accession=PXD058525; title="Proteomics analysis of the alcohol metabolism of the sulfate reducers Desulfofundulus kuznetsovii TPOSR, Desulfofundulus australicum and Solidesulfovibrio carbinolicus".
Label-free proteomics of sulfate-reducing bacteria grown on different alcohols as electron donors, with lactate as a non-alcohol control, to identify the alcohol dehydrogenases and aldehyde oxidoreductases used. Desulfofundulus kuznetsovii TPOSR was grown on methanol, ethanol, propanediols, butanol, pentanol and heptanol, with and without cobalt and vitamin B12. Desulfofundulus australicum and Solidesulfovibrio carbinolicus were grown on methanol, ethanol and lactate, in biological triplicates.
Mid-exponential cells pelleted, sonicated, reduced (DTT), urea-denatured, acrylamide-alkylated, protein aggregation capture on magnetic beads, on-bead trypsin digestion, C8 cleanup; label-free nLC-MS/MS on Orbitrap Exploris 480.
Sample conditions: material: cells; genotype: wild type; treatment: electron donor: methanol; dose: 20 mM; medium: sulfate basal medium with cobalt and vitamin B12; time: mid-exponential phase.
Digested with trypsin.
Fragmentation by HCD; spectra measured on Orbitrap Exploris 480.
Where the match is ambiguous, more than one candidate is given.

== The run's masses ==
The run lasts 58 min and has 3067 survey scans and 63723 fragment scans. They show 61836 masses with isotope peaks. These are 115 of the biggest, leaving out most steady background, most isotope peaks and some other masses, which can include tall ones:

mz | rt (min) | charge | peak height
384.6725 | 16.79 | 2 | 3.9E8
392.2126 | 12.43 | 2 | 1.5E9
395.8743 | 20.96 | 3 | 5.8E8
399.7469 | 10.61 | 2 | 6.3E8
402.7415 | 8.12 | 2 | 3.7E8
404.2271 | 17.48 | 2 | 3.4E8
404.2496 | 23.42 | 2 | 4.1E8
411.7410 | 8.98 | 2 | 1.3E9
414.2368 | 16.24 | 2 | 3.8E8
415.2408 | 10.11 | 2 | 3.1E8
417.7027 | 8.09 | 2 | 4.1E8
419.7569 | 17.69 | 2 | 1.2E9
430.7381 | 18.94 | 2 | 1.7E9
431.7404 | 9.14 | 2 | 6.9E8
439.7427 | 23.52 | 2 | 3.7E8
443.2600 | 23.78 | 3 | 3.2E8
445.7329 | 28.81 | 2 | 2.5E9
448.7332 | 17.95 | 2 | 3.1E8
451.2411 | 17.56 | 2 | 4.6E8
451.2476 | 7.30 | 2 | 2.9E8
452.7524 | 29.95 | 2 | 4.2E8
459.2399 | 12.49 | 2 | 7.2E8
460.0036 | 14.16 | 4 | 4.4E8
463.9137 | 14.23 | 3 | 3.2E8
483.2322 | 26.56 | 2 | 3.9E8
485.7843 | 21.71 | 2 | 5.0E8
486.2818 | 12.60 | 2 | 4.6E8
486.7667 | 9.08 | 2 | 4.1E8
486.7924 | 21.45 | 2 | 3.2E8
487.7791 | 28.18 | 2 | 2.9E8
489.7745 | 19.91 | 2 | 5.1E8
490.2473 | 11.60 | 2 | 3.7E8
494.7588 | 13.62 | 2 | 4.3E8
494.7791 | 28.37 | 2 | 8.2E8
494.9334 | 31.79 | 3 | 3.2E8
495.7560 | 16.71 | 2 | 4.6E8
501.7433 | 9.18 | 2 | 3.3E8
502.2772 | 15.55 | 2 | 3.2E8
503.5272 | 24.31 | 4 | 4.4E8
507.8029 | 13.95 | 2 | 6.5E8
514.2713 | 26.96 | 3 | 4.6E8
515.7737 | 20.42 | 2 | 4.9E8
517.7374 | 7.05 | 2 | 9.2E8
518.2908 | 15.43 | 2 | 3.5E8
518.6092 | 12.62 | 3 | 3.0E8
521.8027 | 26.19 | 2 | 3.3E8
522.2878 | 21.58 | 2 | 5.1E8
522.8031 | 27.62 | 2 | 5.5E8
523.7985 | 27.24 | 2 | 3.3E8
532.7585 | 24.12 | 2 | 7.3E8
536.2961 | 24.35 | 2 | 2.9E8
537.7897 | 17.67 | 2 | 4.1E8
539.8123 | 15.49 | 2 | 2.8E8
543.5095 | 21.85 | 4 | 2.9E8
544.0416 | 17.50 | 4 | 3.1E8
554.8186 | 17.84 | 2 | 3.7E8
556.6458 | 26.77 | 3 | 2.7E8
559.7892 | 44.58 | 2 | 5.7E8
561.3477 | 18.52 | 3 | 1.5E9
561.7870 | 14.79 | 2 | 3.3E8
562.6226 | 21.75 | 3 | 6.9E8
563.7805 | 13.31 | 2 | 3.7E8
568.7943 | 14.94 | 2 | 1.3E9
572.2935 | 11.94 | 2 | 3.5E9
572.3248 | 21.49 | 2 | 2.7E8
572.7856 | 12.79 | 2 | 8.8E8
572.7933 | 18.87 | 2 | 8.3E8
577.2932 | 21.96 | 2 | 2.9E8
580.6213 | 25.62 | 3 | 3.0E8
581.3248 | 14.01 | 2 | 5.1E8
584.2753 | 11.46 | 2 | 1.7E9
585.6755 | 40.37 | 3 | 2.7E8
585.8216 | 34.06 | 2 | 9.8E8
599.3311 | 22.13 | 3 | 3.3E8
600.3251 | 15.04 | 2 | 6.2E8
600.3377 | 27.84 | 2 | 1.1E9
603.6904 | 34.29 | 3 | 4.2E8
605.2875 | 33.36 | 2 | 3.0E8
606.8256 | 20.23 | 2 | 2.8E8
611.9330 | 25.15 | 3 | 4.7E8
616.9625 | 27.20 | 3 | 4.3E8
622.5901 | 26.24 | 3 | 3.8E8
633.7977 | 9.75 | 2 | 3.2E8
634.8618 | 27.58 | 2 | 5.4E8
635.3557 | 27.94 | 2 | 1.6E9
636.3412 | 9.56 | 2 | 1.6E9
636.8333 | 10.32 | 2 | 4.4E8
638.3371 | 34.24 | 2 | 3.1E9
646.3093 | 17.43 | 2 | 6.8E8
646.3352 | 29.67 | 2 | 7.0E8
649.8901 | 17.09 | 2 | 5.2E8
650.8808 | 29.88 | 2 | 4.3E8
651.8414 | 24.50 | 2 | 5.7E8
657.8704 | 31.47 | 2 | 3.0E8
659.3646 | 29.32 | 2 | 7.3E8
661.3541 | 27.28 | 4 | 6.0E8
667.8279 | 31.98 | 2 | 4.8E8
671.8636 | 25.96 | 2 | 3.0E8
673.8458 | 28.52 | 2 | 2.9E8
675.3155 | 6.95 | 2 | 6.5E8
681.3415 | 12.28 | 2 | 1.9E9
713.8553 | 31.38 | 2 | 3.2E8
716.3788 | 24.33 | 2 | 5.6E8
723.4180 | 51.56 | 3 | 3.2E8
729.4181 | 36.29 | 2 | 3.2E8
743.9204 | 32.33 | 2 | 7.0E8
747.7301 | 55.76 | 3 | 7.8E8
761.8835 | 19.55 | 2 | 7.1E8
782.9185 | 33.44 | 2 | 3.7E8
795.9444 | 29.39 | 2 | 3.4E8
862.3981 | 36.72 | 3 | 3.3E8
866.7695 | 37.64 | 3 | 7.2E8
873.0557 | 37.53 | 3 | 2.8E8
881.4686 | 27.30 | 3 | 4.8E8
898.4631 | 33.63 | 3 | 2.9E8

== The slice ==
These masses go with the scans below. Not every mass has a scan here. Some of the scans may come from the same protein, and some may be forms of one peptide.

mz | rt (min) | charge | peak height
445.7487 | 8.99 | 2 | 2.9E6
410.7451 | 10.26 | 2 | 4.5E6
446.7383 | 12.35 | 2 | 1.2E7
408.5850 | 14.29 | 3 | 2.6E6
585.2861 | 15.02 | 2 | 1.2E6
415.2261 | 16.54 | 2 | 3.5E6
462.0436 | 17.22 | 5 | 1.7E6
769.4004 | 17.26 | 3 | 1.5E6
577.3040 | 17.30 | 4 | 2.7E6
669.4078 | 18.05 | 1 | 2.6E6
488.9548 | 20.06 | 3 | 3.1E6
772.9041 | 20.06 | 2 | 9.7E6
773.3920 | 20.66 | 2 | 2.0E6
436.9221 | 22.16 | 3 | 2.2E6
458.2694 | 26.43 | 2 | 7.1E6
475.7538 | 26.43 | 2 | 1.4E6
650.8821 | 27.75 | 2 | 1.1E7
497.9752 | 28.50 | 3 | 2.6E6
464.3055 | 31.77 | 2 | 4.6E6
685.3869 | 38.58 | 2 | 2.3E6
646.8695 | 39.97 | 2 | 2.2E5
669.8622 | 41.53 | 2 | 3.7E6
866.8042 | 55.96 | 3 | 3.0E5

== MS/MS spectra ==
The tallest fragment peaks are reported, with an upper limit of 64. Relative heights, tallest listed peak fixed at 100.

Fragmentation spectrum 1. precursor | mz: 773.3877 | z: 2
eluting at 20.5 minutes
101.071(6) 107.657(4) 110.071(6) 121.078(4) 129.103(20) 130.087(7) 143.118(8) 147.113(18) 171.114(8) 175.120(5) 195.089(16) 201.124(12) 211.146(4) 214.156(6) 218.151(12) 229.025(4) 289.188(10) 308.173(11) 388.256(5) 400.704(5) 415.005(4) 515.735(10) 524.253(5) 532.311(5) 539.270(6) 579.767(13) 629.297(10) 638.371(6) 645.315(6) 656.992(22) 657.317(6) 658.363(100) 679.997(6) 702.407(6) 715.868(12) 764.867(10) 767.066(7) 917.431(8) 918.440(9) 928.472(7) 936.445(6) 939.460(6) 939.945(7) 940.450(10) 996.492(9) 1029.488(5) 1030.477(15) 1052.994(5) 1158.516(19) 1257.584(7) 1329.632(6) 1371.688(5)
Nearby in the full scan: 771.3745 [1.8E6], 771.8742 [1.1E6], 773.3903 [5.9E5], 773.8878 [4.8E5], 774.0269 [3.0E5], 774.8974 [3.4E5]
Explained peaks: y1 +K at 147.11 | y2 +A at 218.15 | y3 +A at 289.19 | y4 +V at 388.26 | y12++ at 658.36 | y13++ +D at 715.87 | b9 at 1030.48 | b9++ at 515.74 | b10 +Q at 1158.52 | b10++ at 579.77 | b11 +V at 1257.58 | b11++ at 629.30 | y1-H2O at 129.10 | y1-NH3 at 130.09 | y2-NH3 at 201.12 | precursor-NH3++ at 764.87 | int VA-CO at 143.12 | int VA at 171.11 | Q immonium at 101.07
ID: DDPFREQAAQVAAK, probability 0.99
Protein: (Fe-S)-binding protein (C3Y92_12620, A0A4P6HLF2, Solidesulfovibrio carbinolicus)

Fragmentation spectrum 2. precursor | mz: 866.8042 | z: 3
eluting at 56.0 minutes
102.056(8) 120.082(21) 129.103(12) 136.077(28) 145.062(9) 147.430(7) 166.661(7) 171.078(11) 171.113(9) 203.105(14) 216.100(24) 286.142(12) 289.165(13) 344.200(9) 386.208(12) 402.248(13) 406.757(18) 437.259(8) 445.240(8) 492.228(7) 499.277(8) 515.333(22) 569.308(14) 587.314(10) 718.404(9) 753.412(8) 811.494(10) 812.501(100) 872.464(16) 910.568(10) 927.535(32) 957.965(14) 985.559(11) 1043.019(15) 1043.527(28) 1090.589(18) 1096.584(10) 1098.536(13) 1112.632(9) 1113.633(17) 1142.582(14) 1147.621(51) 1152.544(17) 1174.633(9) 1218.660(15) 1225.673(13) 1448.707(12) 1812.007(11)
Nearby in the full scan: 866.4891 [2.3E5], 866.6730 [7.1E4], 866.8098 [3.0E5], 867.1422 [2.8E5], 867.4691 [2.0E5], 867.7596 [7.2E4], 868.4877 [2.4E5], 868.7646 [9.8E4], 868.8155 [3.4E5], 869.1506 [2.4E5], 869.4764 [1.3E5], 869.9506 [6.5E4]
Explained peaks: y3 +GGR at 289.17 | y4 +I at 402.25 | y5 +I at 515.33 | y8 +PTV at 812.50 | y8++ at 406.76 | y9 +D at 927.54 | y10 +Y at 1090.59 | y11 +G at 1147.62 | y12 +A at 1218.66 | b2 +TT at 203.11 | b5 +TTS at 492.23 | b7 +LL at 718.40 | b3-H2O at 286.14 | b6-H2O at 587.31 | b10-H2O at 985.56 | int IG at 171.11 | E immonium at 102.06 | F immonium at 120.08 | Y immonium at 136.08
ID: TTTTSLLATIFTEAGYDPTVIIGGR, probability 0.90
Protein: UDP-N-acetylmuramate--L-alanine ligase (murC, A0A4P6HQM8, Solidesulfovibrio carbinolicus)

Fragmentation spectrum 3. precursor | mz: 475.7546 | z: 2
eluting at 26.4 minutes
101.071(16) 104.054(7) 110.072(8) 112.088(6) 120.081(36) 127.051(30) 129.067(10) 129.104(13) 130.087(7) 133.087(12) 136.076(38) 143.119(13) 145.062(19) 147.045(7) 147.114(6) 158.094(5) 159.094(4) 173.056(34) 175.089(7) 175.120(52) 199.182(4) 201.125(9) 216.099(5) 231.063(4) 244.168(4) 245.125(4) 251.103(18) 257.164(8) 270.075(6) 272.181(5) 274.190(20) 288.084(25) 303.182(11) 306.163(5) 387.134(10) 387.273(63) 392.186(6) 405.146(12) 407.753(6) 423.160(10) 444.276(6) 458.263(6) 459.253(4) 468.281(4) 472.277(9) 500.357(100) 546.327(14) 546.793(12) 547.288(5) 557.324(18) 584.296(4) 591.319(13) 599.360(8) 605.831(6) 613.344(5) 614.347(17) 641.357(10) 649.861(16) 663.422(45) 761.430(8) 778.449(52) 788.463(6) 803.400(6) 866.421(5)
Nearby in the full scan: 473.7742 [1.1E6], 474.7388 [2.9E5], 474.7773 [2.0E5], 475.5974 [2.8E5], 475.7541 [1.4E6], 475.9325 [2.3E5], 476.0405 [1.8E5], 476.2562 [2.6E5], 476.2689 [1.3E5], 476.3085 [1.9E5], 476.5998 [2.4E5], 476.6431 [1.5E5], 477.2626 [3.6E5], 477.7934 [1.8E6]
Explained peaks: y1 +R at 175.12 | y2 +V at 274.19 | y3 +L at 387.27 | y4 +L at 500.36 | y5 +Y at 663.42 | y6 +D at 778.45 | b2 +GD at 173.06 | b3 +D at 288.08 | y1-NH3 at 158.09 | y2-NH3 at 257.16 | y6-NH3 at 761.43 | b3-H2O at 270.08 | a2 at 145.06 | int DD at 231.06 | int DYL at 392.19 | R-NH3 immonium at 112.09 | Y immonium at 136.08
ID: GDDYLLVR, probability 0.99
Protein: NAD(+) diphosphatase (C3Y92_12980, A0A4P6HRM6, Solidesulfovibrio carbinolicus)

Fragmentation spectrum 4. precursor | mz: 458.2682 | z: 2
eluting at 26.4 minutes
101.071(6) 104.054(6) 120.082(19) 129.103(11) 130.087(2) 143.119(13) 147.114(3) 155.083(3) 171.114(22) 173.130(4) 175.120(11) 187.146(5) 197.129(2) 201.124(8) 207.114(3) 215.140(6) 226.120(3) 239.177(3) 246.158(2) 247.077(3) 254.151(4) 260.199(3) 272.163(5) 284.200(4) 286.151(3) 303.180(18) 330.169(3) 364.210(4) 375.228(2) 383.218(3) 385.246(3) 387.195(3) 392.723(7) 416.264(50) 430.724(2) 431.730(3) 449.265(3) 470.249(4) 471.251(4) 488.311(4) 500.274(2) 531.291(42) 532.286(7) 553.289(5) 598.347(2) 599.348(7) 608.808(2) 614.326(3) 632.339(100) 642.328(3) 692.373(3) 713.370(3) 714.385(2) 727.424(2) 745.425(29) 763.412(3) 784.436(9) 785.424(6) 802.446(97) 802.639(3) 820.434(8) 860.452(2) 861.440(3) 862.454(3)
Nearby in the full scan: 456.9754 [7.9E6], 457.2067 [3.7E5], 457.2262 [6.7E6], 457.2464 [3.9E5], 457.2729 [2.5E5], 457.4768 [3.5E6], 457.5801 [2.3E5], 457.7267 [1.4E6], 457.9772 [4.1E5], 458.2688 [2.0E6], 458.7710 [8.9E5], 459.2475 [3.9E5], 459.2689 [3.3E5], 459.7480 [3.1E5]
Explained peaks: y1 +R at 175.12 | y2 +A at 246.16 | y3 +G at 303.18 | y4 +L at 416.26 | y5 +D at 531.29 | y6 +T at 632.34 | y7 +L at 745.43 | y8 +G at 802.45 | b2 +LG at 171.11 | b3 +L at 284.20 | b4 +T at 385.25 | b5 +D at 500.27 | y3-NH3 at 286.15 | y6-H2O at 614.33 | y7-H2O++ at 364.21 | y8-H2O at 784.44 | y8-NH3 at 785.42 | y8-H2O++ at 392.72 | a2 at 143.12 | precursor-H2O++ at 449.27 | int LT-CO at 187.15 | int LT-H2O at 197.13 | int LT at 215.14 | int GLT-H2O at 254.15 | int GLT at 272.16 | int LTD at 330.17
ID: LGLTDLGAR, probability 0.99
Protein: (Fe-S)-binding protein (C3Y92_12620, A0A4P6HLF2, Solidesulfovibrio carbinolicus)
Probably co-isolated: MDISFQSGVFDKSHAR, 4+, precursor 456.98. Ions: b2 at 247.08 | y3 at 383.22 | y4 at 470.25 | y5 at 598.35 | y6 at 713.37

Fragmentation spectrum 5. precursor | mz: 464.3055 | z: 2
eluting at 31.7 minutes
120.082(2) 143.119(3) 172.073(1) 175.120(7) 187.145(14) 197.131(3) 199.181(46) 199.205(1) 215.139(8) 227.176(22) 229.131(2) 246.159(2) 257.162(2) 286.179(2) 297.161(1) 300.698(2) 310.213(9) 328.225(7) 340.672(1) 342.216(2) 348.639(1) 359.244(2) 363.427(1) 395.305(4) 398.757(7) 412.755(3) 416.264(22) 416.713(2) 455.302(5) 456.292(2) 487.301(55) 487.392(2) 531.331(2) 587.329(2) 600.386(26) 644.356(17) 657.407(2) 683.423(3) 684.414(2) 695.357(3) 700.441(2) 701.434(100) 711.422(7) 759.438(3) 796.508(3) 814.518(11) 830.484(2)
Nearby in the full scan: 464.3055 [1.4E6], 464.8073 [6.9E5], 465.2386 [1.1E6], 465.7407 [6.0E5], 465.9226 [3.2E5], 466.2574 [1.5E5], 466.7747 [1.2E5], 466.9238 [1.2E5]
Explained peaks: y1 +R at 175.12 | y2 +A at 246.16 | y3 +L at 359.24 | y4 +G at 416.26 | y5 +A at 487.30 | y6 +L at 600.39 | y6++ at 300.70 | y7 +T at 701.43 | y8 +L at 814.52 | b2 +LL at 227.18 | b3 +T at 328.23 | y2-NH3 at 229.13 | y3-NH3 at 342.22 | y7-H2O at 683.42 | y7-NH3 at 684.41 | y8-H2O at 796.51 | y8-H2O++ at 398.76 | b3-H2O at 310.21 | a2 at 199.18 | precursor-H2O++ at 455.30 | int LT-CO at 187.15 | int LT-H2O at 197.13 | int LT at 215.14 | int TLA at 286.18
ID: LLTLAGLAR, probability 0.99
Protein: NAD(+) diphosphatase (C3Y92_12980, A0A4P6HRM6, Solidesulfovibrio carbinolicus)

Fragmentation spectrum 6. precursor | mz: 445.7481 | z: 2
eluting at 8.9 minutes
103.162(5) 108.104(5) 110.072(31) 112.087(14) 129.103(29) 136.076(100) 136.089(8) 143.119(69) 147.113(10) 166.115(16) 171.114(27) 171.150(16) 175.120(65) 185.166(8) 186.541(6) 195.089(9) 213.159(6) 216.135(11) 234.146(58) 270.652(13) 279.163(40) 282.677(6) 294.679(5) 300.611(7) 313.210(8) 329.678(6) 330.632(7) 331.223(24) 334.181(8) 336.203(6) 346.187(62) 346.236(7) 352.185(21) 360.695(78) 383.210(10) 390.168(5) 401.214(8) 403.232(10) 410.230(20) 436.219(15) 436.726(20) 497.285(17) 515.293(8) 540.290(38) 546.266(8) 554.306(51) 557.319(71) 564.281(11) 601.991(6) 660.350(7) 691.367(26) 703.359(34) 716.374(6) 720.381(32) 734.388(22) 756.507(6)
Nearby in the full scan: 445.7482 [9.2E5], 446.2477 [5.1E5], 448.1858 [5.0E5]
Explained peaks: y1 +R at 175.12 | y2 +R at 331.22 | y4 +PE at 557.32 | y4++ at 279.16 | y5 +Y at 720.38 | y5++ at 360.70 | y6++ +V at 410.23 | b2 +AV at 171.11 | b3 +Y at 334.18 | b6 +PER at 716.37 | y2-H2O at 313.21 | y4-NH3 at 540.29 | y4-NH3++ at 270.65 | y5-NH3 at 703.36 | y5-NH3++ at 352.19 | a2 at 143.12 | int YPE at 390.17 | int YPER at 546.27 | R-NH3 immonium at 112.09 | Y immonium at 136.08
ID: AVYPERR, probability 0.65
Protein: UDP-N-acetylmuramate--L-alanine ligase (murC, A0A4P6HQM8, Solidesulfovibrio carbinolicus), if the peptide is right

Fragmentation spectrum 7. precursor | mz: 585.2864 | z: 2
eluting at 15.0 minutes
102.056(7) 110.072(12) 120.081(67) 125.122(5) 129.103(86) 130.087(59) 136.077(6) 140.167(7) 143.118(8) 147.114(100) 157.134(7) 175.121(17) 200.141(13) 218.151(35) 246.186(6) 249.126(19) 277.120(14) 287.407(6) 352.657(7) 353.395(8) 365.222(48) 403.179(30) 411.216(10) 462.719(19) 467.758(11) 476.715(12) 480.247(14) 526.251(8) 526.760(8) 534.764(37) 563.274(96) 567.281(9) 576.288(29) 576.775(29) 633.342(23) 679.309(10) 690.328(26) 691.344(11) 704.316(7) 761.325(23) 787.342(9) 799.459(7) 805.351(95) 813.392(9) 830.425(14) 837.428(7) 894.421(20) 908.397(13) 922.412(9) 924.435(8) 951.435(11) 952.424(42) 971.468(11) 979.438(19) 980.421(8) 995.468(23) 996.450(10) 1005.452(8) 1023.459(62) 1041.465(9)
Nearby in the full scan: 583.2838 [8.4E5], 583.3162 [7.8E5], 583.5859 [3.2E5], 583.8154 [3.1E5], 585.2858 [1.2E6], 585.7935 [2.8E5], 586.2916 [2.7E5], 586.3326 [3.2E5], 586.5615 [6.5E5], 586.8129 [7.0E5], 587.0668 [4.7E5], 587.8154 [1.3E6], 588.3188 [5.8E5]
Explained peaks: none made
ID: unidentified

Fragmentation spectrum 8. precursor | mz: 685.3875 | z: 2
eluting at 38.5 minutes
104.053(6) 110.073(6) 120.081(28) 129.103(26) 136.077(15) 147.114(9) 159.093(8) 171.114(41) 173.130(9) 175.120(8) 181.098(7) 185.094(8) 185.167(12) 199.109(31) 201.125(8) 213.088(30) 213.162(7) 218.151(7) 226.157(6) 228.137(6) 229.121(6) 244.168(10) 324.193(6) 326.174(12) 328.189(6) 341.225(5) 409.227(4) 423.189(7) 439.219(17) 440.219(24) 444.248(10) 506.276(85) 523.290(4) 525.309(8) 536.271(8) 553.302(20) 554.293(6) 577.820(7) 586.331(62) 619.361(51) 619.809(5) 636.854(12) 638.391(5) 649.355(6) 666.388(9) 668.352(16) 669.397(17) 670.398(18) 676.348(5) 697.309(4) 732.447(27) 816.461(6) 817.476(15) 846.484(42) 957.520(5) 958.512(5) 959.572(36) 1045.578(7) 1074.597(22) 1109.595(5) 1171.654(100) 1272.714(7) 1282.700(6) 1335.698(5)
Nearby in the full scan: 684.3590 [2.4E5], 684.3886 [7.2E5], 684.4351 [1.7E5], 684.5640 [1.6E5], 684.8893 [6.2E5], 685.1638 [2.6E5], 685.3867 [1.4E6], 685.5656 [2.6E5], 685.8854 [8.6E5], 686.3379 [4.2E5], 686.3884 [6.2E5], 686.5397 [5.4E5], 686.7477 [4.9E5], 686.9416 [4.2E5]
Explained peaks: y1 +R at 175.12 | y4 +PFS at 506.28 | y5 +L at 619.36 | y6 +L at 732.45 | y7 +N at 846.48 | y8 +L at 959.57 | y9 +D at 1074.60 | y10 +P at 1171.65 | y10++ at 586.33 | y11++ +T at 636.85 | b2 +PT at 199.11 | y10-NH3++ at 577.82 | b2-H2O at 181.10 | a2 at 171.11 | int PD-CO at 185.09 | int DL-CO at 201.13 | int PD at 213.09 | int LN at 228.14 | int DL at 229.12 | int PDL at 326.17 | int PDLN at 440.22 | int PDLNL at 553.30 | int PDLNLL at 666.39 | F immonium at 120.08
ID: PTPDLNLLPFSR, probability 0.90
Protein: NAD(+) diphosphatase (C3Y92_12980, A0A4P6HRM6, Solidesulfovibrio carbinolicus)

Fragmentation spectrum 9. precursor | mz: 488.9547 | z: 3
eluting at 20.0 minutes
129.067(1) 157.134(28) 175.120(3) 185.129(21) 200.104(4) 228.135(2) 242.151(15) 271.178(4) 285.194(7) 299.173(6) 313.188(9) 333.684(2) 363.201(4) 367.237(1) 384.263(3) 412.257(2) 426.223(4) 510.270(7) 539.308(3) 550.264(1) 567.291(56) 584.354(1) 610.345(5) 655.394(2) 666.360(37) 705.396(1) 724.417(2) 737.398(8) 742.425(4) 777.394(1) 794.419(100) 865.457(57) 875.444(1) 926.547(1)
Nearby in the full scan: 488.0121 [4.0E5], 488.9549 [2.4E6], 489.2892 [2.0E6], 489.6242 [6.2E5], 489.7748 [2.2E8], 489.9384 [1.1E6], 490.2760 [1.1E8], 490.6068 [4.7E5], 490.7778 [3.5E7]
Explained peaks: y1 +R at 175.12 | y4 +GHG at 426.22 | y5 +I at 539.31 | y6 +A at 610.35 | b6 at 584.35 | b7 +A at 655.39 | b8 +S at 742.43 | b10 +IA at 926.55 | b8-H2O at 724.42 | b8-NH3++ at 363.20
ID: RLGSLGASIAIGHGR, probability 0.90
Protein: UDP-N-acetylmuramate--L-alanine ligase (murC, A0A4P6HQM8, Solidesulfovibrio carbinolicus)
Probably co-isolated: IAGAVGFSTR, 2+, precursor 489.77. Ions: b2 at 185.13 | b3 at 242.15 | b4 at 313.19 | b5 at 412.26 | y4 at 510.27 | y5 at 567.29 | y6 at 666.36 | y7 at 737.40 | y8 at 794.42 | y9 at 865.46

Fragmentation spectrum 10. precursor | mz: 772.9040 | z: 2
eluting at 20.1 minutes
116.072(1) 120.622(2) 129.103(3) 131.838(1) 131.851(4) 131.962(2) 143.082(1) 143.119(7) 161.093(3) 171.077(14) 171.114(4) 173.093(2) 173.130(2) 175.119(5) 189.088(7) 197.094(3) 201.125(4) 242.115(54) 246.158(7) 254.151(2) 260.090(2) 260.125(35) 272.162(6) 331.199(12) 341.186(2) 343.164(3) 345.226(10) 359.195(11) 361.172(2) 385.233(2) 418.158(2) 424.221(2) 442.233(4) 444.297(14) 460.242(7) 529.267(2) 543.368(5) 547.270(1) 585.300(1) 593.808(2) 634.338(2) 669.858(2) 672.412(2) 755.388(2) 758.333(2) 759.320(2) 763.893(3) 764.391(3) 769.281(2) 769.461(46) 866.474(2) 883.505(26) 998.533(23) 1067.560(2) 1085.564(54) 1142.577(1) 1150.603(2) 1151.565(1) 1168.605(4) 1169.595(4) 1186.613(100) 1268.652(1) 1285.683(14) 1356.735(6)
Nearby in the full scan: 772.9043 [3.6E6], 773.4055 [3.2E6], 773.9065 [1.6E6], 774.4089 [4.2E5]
Explained peaks: y1 +R at 175.12 | y2 +A at 246.16 | y3 +V at 345.23 | y4 +V at 444.30 | y5 +V at 543.37 | y6 +E at 672.41 | y7 +P at 769.46 | y7++ at 385.23 | y8 +N at 883.51 | y9 +D at 998.53 | y10 +S at 1085.56 | y11 +T at 1186.61 | y11++ at 593.81 | y12 +V at 1285.68 | b2 +ST at 189.09 | b3 +A at 260.13 | b4 +V at 359.20 | b5 +T at 460.24 | b6 +S at 547.27 | y8-NH3 at 866.47 | y10-H2O at 1067.56 | y11-H2O at 1168.61 | y11-NH3 at 1169.60 | y11-NH3++ at 585.30 | y12-NH3 at 1268.65 | y12-H2O++ at 634.34 | y13-H2O++ at 669.86 | b2-H2O at 171.08 | b3-H2O at 242.12 | b4-H2O at 341.19 | b5-H2O at 442.23 | b6-H2O at 529.27 | b8-H2O at 758.33 | b8-NH3 at 759.32 | a2 at 161.09 | a4 at 331.20 | precursor-H2O++ at 763.89 | precursor-NH3++ at 764.39 | int AV-CO at 143.12 | int AV at 171.11 | int TA at 173.09 | int VT-CO at 173.13 | int VT at 201.13 | int TAV-H2O at 254.15 | int TAV at 272.16 | int TSDN at 418.16
ID: STAVTSDNPEVVVAR, probability 0.99
Protein: UDP-N-acetylmuramate--L-alanine ligase (murC, A0A4P6HQM8, Solidesulfovibrio carbinolicus)

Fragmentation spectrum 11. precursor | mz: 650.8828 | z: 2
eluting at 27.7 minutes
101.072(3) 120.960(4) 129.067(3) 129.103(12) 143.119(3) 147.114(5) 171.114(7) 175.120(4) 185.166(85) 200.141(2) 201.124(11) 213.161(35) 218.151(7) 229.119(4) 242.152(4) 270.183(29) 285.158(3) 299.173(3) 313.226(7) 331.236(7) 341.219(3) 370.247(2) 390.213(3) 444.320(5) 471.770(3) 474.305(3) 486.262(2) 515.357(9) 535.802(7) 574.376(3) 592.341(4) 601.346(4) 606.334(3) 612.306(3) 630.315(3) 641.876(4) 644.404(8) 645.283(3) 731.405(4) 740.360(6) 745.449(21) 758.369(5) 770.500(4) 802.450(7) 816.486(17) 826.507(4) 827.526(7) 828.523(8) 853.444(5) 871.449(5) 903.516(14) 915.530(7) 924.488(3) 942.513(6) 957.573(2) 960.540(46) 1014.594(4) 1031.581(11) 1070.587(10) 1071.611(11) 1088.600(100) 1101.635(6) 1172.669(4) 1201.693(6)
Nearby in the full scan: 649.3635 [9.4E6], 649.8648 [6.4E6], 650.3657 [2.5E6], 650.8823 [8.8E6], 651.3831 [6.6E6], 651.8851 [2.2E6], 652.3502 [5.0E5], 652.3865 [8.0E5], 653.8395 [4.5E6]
Explained peaks: y1 +K at 147.11 | y2 +A at 218.15 | y3 +L at 331.24 | y4 +L at 444.32 | y5 +A at 515.36 | y6 +E at 644.40 | y7 +T at 745.45 | y8 +A at 816.49 | y9 +S at 903.52 | y10 +G at 960.54 | y11 +A at 1031.58 | y12 +G at 1088.60 | y13 +L at 1201.69 | y13++ at 601.35 | b2 +VL at 213.16 | b3 +G at 270.18 | b4 +A at 341.22 | y1-H2O at 129.10 | y2-H2O at 200.14 | y2-NH3 at 201.12 | y3-H2O at 313.23 | y10-H2O++ at 471.77 | y12-H2O at 1070.59 | y12-H2O++ at 535.80 | y13-H2O++ at 592.34 | a2 at 185.17 | precursor-H2O++ at 641.88 | int GA-CO at 101.07 | int GA at 129.07 | int LG-CO at 143.12 | int LG at 171.11 | int LGA at 242.15 | int LGAG at 299.17
ID: VLGAGSATEALLAK, probability 0.99
Protein: (Fe-S)-binding protein (C3Y92_12620, A0A4P6HLF2, Solidesulfovibrio carbinolicus)

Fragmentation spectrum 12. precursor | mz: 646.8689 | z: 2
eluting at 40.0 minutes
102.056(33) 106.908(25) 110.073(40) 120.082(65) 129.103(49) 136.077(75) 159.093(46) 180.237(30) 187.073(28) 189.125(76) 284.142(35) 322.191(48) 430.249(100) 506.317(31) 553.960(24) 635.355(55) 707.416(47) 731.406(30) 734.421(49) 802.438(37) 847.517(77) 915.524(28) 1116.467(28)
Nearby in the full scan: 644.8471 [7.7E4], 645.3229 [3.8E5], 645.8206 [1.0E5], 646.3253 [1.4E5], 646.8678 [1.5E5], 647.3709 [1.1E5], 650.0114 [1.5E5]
Explained peaks: y2 +GI at 189.13 | b3 +ALH at 322.19 | b5 +LA at 506.32 | b6 +E at 635.36 | b7 +V at 734.42 | b8 +L at 847.52 | E immonium at 102.06 | H immonium at 110.07
ID: ALHLAEVLAGEGI, probability 0.99
Protein: (Fe-S)-binding protein (C3Y92_12620, A0A4P6HLF2, Solidesulfovibrio carbinolicus)

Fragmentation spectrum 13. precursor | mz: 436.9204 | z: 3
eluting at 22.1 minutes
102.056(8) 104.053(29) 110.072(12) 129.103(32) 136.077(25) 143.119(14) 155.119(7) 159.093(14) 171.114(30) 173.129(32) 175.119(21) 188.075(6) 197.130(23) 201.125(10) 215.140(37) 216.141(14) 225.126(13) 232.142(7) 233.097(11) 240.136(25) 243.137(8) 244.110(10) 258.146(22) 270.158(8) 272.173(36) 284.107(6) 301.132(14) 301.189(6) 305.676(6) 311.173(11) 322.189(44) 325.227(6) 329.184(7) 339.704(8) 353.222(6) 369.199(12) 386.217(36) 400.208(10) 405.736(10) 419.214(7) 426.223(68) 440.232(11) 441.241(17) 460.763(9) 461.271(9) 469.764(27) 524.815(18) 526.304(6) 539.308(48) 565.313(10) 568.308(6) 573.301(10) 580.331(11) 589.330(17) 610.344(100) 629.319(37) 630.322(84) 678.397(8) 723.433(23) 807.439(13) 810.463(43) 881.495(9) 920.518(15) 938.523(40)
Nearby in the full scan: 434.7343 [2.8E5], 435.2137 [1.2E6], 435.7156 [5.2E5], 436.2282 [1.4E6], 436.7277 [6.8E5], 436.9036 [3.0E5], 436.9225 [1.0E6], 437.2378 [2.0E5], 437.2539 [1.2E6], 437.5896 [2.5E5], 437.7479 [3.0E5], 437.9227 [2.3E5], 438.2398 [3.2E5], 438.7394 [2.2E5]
Compared with scan 9, this peptide measures about 156.10 Da lighter. Shared peaks include scan 9's y1, y4, y5 and y6.
Explained peaks: y1 +R at 175.12 | y2 +G at 232.14 | y3 +H at 369.20 | y4 +G at 426.22 | y5 +I at 539.31 | y5++ at 270.16 | y6 +A at 610.34 | y6++ at 305.68 | y7 +I at 723.43 | y8 +S at 810.46 | y8++ at 405.74 | y9 +A at 881.50 | y10 +G at 938.52 | y10++ at 469.76 | y11++ +L at 526.30 | b2 +LG at 171.11 | b3 +S at 258.15 | y10-H2O at 920.52 | y10-H2O++ at 460.76 | y13-H2O++ at 589.33 | b3-H2O at 240.14 | b4-H2O at 353.22 | b7-H2O at 568.31 | a2 at 143.12 | int SL-CO at 173.13 | int SL at 201.13 | int SLGA at 329.18 | H immonium at 110.07
ID: LGSLGASIAIGHGR, probability 0.99
Protein: UDP-N-acetylmuramate--L-alanine ligase (murC, A0A4P6HQM8, Solidesulfovibrio carbinolicus)

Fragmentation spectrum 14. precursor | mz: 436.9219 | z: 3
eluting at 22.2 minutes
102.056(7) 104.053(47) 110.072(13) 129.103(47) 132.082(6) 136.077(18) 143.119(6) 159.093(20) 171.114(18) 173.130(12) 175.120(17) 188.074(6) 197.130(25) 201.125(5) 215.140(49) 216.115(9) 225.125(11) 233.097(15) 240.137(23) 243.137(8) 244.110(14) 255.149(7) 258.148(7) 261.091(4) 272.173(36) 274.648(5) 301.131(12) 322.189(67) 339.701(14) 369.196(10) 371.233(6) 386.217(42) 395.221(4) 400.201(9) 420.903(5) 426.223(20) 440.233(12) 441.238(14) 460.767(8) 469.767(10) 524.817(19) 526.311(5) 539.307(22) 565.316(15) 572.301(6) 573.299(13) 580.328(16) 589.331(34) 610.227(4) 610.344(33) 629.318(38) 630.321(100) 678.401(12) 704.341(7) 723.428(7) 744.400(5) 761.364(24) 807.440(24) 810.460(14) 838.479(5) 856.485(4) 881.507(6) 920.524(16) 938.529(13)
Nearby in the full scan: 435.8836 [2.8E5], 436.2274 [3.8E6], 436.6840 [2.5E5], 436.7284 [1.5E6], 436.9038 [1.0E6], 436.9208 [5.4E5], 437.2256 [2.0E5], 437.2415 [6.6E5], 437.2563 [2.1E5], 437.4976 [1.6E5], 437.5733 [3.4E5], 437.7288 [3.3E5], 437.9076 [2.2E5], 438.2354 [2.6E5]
The same precursor as scan 13 and at about the same time. Recurring here: that scan's y5, y6, y7, y8, y9, y10, y10++ and y11++.
Explained peaks: y1 +R at 175.12 | y3 +HG at 369.20 | y4 +G at 426.22 | y5 +I at 539.31 | y6 +A at 610.34 | y7 +I at 723.43 | y8 +S at 810.46 | y9 +A at 881.51 | y10 +G at 938.53 | y10++ at 469.77 | y11++ +L at 526.31 | b2 +LG at 171.11 | b3 +S at 258.15 | b4 +L at 371.23 | y10-H2O at 920.52 | y10-H2O++ at 460.77 | y13-H2O++ at 589.33 | b3-H2O at 240.14 | a2 at 143.12 | H immonium at 110.07
ID: LGSLGASIAIGHGR, probability 0.99
Protein: UDP-N-acetylmuramate--L-alanine ligase (murC, A0A4P6HQM8, Solidesulfovibrio carbinolicus)
Probably co-isolated: MEKIELKDFR, 3+, precursor 436.91. Ions: b2 at 261.09 | y2 at 322.19 | y4 at 565.32 | y5 at 678.40 | b6 at 744.40 | y6 at 807.44

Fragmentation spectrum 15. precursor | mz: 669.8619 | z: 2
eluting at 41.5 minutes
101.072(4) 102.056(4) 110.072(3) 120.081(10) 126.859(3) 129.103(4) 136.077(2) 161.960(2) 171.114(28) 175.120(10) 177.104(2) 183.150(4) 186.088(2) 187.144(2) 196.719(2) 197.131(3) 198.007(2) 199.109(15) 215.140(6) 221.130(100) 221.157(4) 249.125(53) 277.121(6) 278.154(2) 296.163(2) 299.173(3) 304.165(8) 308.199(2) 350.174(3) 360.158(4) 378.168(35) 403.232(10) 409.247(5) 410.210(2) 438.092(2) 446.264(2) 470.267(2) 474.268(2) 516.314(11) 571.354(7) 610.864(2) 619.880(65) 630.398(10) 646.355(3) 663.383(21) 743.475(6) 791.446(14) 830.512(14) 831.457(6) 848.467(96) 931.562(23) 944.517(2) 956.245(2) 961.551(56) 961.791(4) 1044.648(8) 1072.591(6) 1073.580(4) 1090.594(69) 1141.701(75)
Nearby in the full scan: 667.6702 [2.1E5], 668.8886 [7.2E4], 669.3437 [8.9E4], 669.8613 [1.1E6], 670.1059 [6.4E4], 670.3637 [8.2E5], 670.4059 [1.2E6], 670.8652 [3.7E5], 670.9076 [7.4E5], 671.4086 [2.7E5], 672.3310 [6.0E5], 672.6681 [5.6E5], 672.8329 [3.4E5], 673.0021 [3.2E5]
Explained peaks: y1 +R at 175.12 | y2 +E at 304.17 | y3 +V at 403.23 | y4 +L at 516.31 | y5 +F at 663.38 | y6 +Q at 791.45 | y7 +G at 848.47 | y8 +L at 961.55 | y9 +E at 1090.59 | b2 +TF at 249.13 | b3 +E at 378.17 | y5-NH3 at 646.36 | y8-NH3 at 944.52 | y9-H2O at 1072.59 | b3-H2O at 360.16 | a2 at 221.13 | a3 at 350.17 | int LG at 171.11 | int GQ at 186.09 | int FE at 277.12 | int LGQ at 299.17 | Q immonium at 101.07 | E immonium at 102.06 | F immonium at 120.08
ID: TFELGQFLVER, probability 0.99
Protein: (Fe-S)-binding protein (C3Y92_12620, A0A4P6HLF2, Solidesulfovibrio carbinolicus)
Probably co-isolated: TPPLTSILAGITR, 2+, precursor 670.41. Ions: b2 at 199.11 | b3 at 296.16 | b4 at 409.25 | y6 at 630.40 | y8 at 830.51 | y9 at 931.56 | y10 at 1044.65 | y11 at 1141.70

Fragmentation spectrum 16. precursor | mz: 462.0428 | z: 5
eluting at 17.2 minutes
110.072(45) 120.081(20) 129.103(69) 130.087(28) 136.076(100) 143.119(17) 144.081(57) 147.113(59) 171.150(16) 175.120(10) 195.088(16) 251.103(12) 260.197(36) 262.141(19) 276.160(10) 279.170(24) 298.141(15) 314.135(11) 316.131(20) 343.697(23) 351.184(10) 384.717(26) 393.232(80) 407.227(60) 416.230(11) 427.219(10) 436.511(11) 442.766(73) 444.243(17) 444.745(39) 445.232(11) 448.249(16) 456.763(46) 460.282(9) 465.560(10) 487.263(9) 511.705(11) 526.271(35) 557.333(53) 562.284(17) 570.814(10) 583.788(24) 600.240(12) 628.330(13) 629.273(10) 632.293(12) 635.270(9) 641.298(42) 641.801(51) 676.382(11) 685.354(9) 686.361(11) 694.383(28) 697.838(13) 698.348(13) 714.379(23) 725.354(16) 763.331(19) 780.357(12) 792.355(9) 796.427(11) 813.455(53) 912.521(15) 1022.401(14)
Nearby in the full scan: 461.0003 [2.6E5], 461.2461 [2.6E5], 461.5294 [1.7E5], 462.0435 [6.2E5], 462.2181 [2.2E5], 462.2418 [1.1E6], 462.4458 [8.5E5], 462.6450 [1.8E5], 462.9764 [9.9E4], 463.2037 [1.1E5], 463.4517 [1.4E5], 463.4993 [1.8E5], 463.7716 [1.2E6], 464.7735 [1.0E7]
Explained peaks: y1 +K at 147.11 | y2 +I at 260.20 | y4 +AE at 460.28 | y5 +P at 557.33 | y5++ at 279.17 | y6 +H at 694.38 | y7++ +H at 416.23 | y8++ +G at 444.75 | y9++ +Y at 526.27 | y9+++ at 351.18 | y10++ +D at 583.79 | y11++ +D at 641.30 | y12++ +I at 697.84 | y12+++ at 465.56 | b7 at 714.38 | b8 +V at 813.46 | b8++ at 407.23 | b9 +V at 912.52 | b9++ at 456.76 | b11++ +ID at 570.81 | b12++ +D at 628.33 | y1-H2O at 129.10 | y1-NH3 at 130.09 | y6-H2O at 676.38 | y11-H2O++ at 632.29 | b3-NH3 at 298.14 | b8-NH3 at 796.43 | b9-NH3++ at 448.25 | int GH at 195.09 | H immonium at 110.07 | Y immonium at 136.08 | y11++ isotope at 641.80
ID: KGEKDGVVVIDDYGHHPAEIK, probability 0.99
Protein: UDP-N-acetylmuramate--L-alanine ligase (murC, A0A4P6HQM8, Solidesulfovibrio carbinolicus)

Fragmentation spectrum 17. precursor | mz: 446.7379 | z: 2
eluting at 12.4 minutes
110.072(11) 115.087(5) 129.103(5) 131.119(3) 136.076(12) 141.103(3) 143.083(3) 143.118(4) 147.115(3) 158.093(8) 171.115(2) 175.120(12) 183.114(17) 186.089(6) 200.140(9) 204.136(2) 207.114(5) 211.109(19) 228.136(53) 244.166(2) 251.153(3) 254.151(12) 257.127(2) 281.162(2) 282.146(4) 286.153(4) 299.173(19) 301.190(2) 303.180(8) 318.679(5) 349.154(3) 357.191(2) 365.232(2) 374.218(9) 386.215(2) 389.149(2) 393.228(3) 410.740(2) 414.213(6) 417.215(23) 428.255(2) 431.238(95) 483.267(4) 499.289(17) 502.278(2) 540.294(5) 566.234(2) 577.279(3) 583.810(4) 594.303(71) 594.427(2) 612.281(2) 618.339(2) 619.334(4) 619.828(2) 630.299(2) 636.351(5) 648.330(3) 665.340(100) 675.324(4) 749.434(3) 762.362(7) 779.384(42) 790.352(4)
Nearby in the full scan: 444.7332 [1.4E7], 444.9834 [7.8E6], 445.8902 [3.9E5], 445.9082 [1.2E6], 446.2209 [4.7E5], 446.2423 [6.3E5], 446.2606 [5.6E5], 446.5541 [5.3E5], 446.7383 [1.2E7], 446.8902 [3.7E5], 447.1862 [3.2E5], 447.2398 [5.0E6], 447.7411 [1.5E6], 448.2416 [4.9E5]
Explained peaks: y1 +R at 175.12 | y3 +GA at 303.18 | y4 +A at 374.22 | y5 +G at 431.24 | y6 +Y at 594.30 | y7 +A at 665.34 | y8 +N at 779.38 | b2 +LN at 228.14 | b3 +A at 299.17 | y1-NH3 at 158.09 | y3-NH3 at 286.15 | y4-NH3 at 357.19 | y5-NH3 at 414.21 | y6-NH3 at 577.28 | y8-NH3 at 762.36 | b2-NH3 at 211.11 | b3-H2O at 281.16 | b3-NH3 at 282.15 | a2 at 200.14 | int NA at 186.09 | int GAGA at 257.13 | int NAY at 349.15 | Y immonium at 136.08
ID: LNAYGAGAR, probability 0.99
Protein: UDP-N-acetylmuramate--L-alanine ligase (murC, A0A4P6HQM8, Solidesulfovibrio carbinolicus)

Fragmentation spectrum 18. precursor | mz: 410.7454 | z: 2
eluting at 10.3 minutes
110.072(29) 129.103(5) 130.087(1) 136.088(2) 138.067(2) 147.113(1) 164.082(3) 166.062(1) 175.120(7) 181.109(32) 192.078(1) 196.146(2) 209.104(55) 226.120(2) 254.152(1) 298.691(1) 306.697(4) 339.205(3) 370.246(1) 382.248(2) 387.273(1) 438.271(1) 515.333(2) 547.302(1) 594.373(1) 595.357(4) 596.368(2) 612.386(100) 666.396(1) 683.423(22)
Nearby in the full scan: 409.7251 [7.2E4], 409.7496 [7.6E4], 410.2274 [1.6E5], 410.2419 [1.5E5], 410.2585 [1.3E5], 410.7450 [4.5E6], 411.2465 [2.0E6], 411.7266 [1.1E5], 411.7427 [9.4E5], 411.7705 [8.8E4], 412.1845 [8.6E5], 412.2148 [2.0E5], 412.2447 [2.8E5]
Explained peaks: y1 +R at 175.12 | y3 +LV at 387.27 | y4 +Q at 515.33 | y5 +P at 612.39 | y5++ at 306.70 | y6 +A at 683.42 | b2 +HA at 209.10 | b5 +PQL at 547.30 | y3-NH3 at 370.25 | y5-NH3 at 595.36 | y6-NH3 at 666.40 | a2 at 181.11 | int PQ at 226.12 | int PQL at 339.21 | int PQLV at 438.27 | H immonium at 110.07
ID: HAPQLVR, probability 0.99
Protein: NAD(+) diphosphatase (C3Y92_12980, A0A4P6HRM6, Solidesulfovibrio carbinolicus)

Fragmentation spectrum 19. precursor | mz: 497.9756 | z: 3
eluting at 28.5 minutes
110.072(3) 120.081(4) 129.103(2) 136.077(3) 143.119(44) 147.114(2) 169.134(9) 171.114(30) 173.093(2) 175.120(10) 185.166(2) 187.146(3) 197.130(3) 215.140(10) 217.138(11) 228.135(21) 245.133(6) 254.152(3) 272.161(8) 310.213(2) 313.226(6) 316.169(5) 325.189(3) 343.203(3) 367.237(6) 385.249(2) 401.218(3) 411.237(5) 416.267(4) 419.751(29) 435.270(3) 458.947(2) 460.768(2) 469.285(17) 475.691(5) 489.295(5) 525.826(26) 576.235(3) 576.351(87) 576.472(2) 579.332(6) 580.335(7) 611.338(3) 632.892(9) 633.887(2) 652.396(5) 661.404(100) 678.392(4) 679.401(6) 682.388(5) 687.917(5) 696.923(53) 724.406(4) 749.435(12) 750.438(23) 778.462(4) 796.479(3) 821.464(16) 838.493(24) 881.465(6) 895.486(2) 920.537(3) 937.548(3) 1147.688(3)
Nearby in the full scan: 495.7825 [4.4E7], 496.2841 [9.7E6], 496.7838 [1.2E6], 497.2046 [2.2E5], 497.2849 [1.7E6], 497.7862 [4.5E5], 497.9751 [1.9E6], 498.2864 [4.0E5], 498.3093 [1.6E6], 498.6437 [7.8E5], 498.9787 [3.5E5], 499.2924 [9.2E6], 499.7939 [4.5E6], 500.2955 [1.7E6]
Explained peaks: y1 +R at 175.12 | y3 +PE at 401.22 | y7 at 838.49 | y7++ at 419.75 | y8++ +V at 469.29 | y9++ +L at 525.83 | y10++ +T at 576.35 | y11++ +L at 632.89 | y12++ +G at 661.40 | y13++ +A at 696.92 | b2 +VA at 171.11 | b3 +G at 228.14 | y7-NH3 at 821.46 | y7-NH3++ at 411.24 | y8-NH3 at 920.54 | y8-NH3++ at 460.77 | y12-H2O++ at 652.40 | y13-H2O++ at 687.92 | a2 at 143.12 | int VP-CO at 169.13 | int LT-CO at 187.15 | int VP at 197.13 | int LT at 215.14 | int GLT-H2O at 254.15 | int GLT at 272.16 | int LVP at 310.21 | int GLTL at 385.25
ID: VAGLTLVPLARPER, probability 0.99
Protein: (Fe-S)-binding protein (C3Y92_12620, A0A4P6HLF2, Solidesulfovibrio carbinolicus)
Probably co-isolated: LMAVYALGR, 2+, precursor 497.28. Ions: b2 at 245.13 | b3 at 316.17 | y4 at 416.27 | y5 at 579.33 | y6 at 678.39 | y7 at 749.44

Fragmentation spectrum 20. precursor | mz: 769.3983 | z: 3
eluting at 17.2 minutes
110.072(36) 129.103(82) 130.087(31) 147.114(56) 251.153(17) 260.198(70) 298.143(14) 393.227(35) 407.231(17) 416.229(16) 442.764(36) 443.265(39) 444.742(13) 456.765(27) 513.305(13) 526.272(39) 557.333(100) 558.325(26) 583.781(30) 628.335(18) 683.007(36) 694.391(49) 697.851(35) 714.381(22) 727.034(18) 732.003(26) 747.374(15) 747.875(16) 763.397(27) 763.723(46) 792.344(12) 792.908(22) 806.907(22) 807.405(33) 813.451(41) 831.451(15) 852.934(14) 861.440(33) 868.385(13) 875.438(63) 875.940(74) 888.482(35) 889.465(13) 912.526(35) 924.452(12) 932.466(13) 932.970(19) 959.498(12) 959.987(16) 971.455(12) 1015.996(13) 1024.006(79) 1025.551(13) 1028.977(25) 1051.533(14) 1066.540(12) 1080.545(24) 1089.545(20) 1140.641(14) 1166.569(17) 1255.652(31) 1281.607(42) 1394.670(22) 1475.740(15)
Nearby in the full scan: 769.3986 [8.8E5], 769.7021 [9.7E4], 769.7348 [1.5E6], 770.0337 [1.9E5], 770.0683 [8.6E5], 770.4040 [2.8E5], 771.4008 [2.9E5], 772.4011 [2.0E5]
The same neutral mass as scan 16, at another charge and at about the same time. Recurring here: scan 16's y2, y5, y6, y7++, y8++, y9++, y10++ and y12++.
Explained peaks: y1 +K at 147.11 | y2 +I at 260.20 | y5 +PAE at 557.33 | y6 +H at 694.39 | y7 +H at 831.45 | y7++ at 416.23 | y8 +G at 888.48 | y8++ at 444.74 | y9 +Y at 1051.53 | y9++ at 526.27 | y10 +D at 1166.57 | y10++ at 583.78 | y11 +D at 1281.61 | y12 +I at 1394.67 | y12++ at 697.85 | y13++ +V at 747.37 | y17++ at 932.47 | y20++ +GEK at 1089.55 | b4 at 443.27 | b7 +DGV at 714.38 | b8 +V at 813.45 | b8++ at 407.23 | b9 +V at 912.53 | b9++ at 456.77 | b10++ +I at 513.31 | b11 +D at 1140.64 | b12 +D at 1255.65 | b12++ at 628.34 | b14 +YG at 1475.74 | b15++ +H at 806.91 | b16++ +H at 875.44 | b18++ +PA at 959.50 | b19++ +E at 1024.01 | b20++ +I at 1080.55 | y1-H2O at 129.10 | y1-NH3 at 130.09 | b3-NH3 at 298.14 | precursor-H2O+++ at 763.40 | precursor-NH3+++ at 763.72 | H immonium at 110.07 | y13++ isotope at 747.88 | b15++ isotope at 807.41 | b16++ isotope at 875.94 | y17++ isotope at 932.97
ID: KGEKDGVVVIDDYGHHPAEIK, probability 0.99
Protein: UDP-N-acetylmuramate--L-alanine ligase (murC, A0A4P6HQM8, Solidesulfovibrio carbinolicus)

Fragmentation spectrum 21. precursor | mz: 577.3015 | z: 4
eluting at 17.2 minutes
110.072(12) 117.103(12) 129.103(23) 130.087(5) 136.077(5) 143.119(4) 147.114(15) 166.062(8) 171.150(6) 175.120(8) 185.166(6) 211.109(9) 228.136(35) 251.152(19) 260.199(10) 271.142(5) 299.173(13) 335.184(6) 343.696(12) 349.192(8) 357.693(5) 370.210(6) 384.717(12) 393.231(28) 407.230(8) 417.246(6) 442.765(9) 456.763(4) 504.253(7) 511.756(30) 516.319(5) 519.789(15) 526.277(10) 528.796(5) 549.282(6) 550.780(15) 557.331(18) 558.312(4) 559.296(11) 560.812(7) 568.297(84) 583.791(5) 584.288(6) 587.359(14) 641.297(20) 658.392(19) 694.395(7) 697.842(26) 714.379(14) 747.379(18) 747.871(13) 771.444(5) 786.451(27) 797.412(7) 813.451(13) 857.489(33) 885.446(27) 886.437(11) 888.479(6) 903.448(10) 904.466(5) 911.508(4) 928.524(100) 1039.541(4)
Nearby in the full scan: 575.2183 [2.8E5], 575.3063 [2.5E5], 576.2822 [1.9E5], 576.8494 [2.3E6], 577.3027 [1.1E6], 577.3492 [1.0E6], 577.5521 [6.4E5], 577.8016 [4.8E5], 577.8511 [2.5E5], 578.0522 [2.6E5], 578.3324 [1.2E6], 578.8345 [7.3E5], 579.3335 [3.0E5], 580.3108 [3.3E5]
The same neutral mass as scan 16, at another charge and at about the same time. Shared peaks include scan 16's y1, y2, y5, y6, y9++, y10++, y11++ and y12++.
Explained peaks: y1 +K at 147.11 | y2 +I at 260.20 | y5 +PAE at 557.33 | y6 +H at 694.40 | y8 +GH at 888.48 | y9++ +Y at 526.28 | y10++ +D at 583.79 | y11++ +D at 641.30 | y12++ +I at 697.84 | y13++ +V at 747.38 | b7 at 714.38 | b7++ at 357.69 | b8 +V at 813.45 | b8++ at 407.23 | b9++ +V at 456.76 | y1-H2O at 129.10 | y1-NH3 at 130.09 | H immonium at 110.07 | Y immonium at 136.08 | y10++ isotope at 584.29
ID: KGEKDGVVVIDDYGHHPAEIK, probability 0.99
Protein: UDP-N-acetylmuramate--L-alanine ligase (murC, A0A4P6HQM8, Solidesulfovibrio carbinolicus)

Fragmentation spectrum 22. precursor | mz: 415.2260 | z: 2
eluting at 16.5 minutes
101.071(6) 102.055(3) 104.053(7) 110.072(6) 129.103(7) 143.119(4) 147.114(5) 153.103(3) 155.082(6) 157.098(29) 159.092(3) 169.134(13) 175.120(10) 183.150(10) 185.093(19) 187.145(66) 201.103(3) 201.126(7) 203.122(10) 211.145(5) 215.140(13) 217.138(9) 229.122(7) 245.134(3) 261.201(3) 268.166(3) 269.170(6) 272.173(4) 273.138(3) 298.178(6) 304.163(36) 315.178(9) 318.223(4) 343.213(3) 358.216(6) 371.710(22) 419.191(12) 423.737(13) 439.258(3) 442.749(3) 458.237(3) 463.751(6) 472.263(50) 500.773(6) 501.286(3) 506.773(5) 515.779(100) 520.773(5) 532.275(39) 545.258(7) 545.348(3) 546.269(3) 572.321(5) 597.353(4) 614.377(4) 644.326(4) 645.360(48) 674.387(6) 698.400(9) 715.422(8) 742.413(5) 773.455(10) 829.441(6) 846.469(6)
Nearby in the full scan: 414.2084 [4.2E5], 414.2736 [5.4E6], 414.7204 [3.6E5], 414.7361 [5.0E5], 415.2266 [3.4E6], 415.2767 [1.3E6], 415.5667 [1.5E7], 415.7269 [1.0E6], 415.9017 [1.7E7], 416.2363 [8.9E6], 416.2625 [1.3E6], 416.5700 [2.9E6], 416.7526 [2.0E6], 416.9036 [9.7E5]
Explained peaks: y1 +R at 175.12 | y2 +E at 304.16 | y3 +D at 419.19 | y4 +L at 532.28 | y5 +L at 645.36 | y6 +P at 742.41 | y6++ at 371.71 | b2 +SP at 185.09 | b3 +L at 298.18 | a2 at 157.10 | precursor at 829.44 | int PLLD at 439.26 | E immonium at 102.06
ID: SPLLDER, probability 0.99
Protein: NAD(+) diphosphatase (C3Y92_12980, A0A4P6HRM6, Solidesulfovibrio carbinolicus)

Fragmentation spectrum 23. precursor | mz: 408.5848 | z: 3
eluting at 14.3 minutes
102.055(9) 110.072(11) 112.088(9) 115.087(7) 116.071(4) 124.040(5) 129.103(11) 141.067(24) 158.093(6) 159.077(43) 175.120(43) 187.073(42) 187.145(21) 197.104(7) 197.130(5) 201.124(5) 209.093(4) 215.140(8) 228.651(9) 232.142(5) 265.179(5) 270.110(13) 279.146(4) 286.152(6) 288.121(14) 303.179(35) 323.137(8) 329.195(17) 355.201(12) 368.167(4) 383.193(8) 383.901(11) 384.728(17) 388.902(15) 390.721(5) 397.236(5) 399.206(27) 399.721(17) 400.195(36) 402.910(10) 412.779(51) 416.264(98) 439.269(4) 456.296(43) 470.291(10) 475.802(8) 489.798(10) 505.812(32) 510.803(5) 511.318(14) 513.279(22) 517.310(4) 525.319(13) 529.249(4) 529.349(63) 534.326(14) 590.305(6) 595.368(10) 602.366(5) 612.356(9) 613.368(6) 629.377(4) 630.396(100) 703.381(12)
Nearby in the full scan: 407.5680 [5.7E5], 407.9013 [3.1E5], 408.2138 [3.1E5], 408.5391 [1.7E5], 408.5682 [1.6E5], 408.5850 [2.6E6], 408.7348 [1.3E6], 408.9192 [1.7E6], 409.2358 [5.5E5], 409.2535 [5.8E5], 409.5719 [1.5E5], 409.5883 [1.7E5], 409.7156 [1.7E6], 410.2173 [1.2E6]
Explained peaks: y1 +R at 175.12 | y4 +PLA at 456.30 | y4++ at 228.65 | y7++ +LVR at 412.78 | y8++ +D at 470.29 | y9++ +A at 505.81 | b4 at 400.20 | b5 +L at 513.28 | b6 +V at 612.36 | b7++ +R at 384.73 | b9++ +PL at 489.80 | b10++ +A at 525.32 | y1-NH3 at 158.09 | y4-NH3 at 439.27 | y5-NH3 at 595.37 | b2-NH3 at 197.10 | precursor-NH3+++ at 402.91 | R-NH3 immonium at 112.09
ID: GRADLVRPLAR, probability 0.99
Protein: (Fe-S)-binding protein (C3Y92_12620, A0A4P6HLF2, Solidesulfovibrio carbinolicus)

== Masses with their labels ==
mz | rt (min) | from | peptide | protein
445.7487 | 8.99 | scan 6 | AVYPERR (uncertain) | murC, if the peptide is right
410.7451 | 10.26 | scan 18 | HAPQLVR | NAD(+) diphosphatase (A0A4P6HRM6)
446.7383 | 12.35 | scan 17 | LNAYGAGAR | murC
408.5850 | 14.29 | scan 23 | GRADLVRPLAR | (Fe-S)-binding protein (A0A4P6HLF2)
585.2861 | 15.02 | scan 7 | unassigned | -
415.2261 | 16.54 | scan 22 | SPLLDER | NAD(+) diphosphatase (A0A4P6HRM6)
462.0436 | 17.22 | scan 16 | KGEKDGVVVIDDYGHHPAEIK | murC
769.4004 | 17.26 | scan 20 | KGEKDGVVVIDDYGHHPAEIK | murC
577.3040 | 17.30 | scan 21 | KGEKDGVVVIDDYGHHPAEIK | murC
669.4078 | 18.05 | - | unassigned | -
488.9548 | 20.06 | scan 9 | RLGSLGASIAIGHGR | murC
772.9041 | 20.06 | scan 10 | STAVTSDNPEVVVAR | murC
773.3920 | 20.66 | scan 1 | DDPFREQAAQVAAK | (Fe-S)-binding protein (A0A4P6HLF2)
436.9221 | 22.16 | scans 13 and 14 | LGSLGASIAIGHGR | murC
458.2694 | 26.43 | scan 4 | LGLTDLGAR | (Fe-S)-binding protein (A0A4P6HLF2)
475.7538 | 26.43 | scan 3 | GDDYLLVR | NAD(+) diphosphatase (A0A4P6HRM6)
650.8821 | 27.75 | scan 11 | VLGAGSATEALLAK | (Fe-S)-binding protein (A0A4P6HLF2)
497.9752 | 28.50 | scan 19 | VAGLTLVPLARPER | (Fe-S)-binding protein (A0A4P6HLF2)
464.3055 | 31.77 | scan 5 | LLTLAGLAR | NAD(+) diphosphatase (A0A4P6HRM6)
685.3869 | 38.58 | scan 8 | PTPDLNLLPFSR | NAD(+) diphosphatase (A0A4P6HRM6)
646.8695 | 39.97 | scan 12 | ALHLAEVLAGEGI | (Fe-S)-binding protein (A0A4P6HLF2)
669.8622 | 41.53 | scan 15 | TFELGQFLVER | (Fe-S)-binding protein (A0A4P6HLF2)
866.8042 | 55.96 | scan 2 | TTTTSLLATIFTEAGYDPTVIIGGR | murC

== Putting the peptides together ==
- Scans 1, 4, 11, 12, 15, 19 and 23: 7 peptides of (Fe-S)-binding protein (C3Y92_12620, A0A4P6HLF2, Solidesulfovibrio carbinolicus). These scans cover residues 50-60, 93-126, 142-169 and 228-240 of its 240 residues.
- Scans 2, 9, 10, 13, 14, 16, 17, 20 and 21: 6 peptides of UDP-N-acetylmuramate--L-alanine ligase (murC, A0A4P6HQM8, Solidesulfovibrio carbinolicus). These scans cover residues 45-59, 71-85, 117-150 and 315-335 of its 457 residues. Scan 6 may belong here too.
- Scans 3, 5, 8, 18 and 22: 5 peptides of NAD(+) diphosphatase (C3Y92_12980, A0A4P6HRM6, Solidesulfovibrio carbinolicus). These scans cover residues 2-13, 103-118, 170-177 and 281-287 of its 292 residues.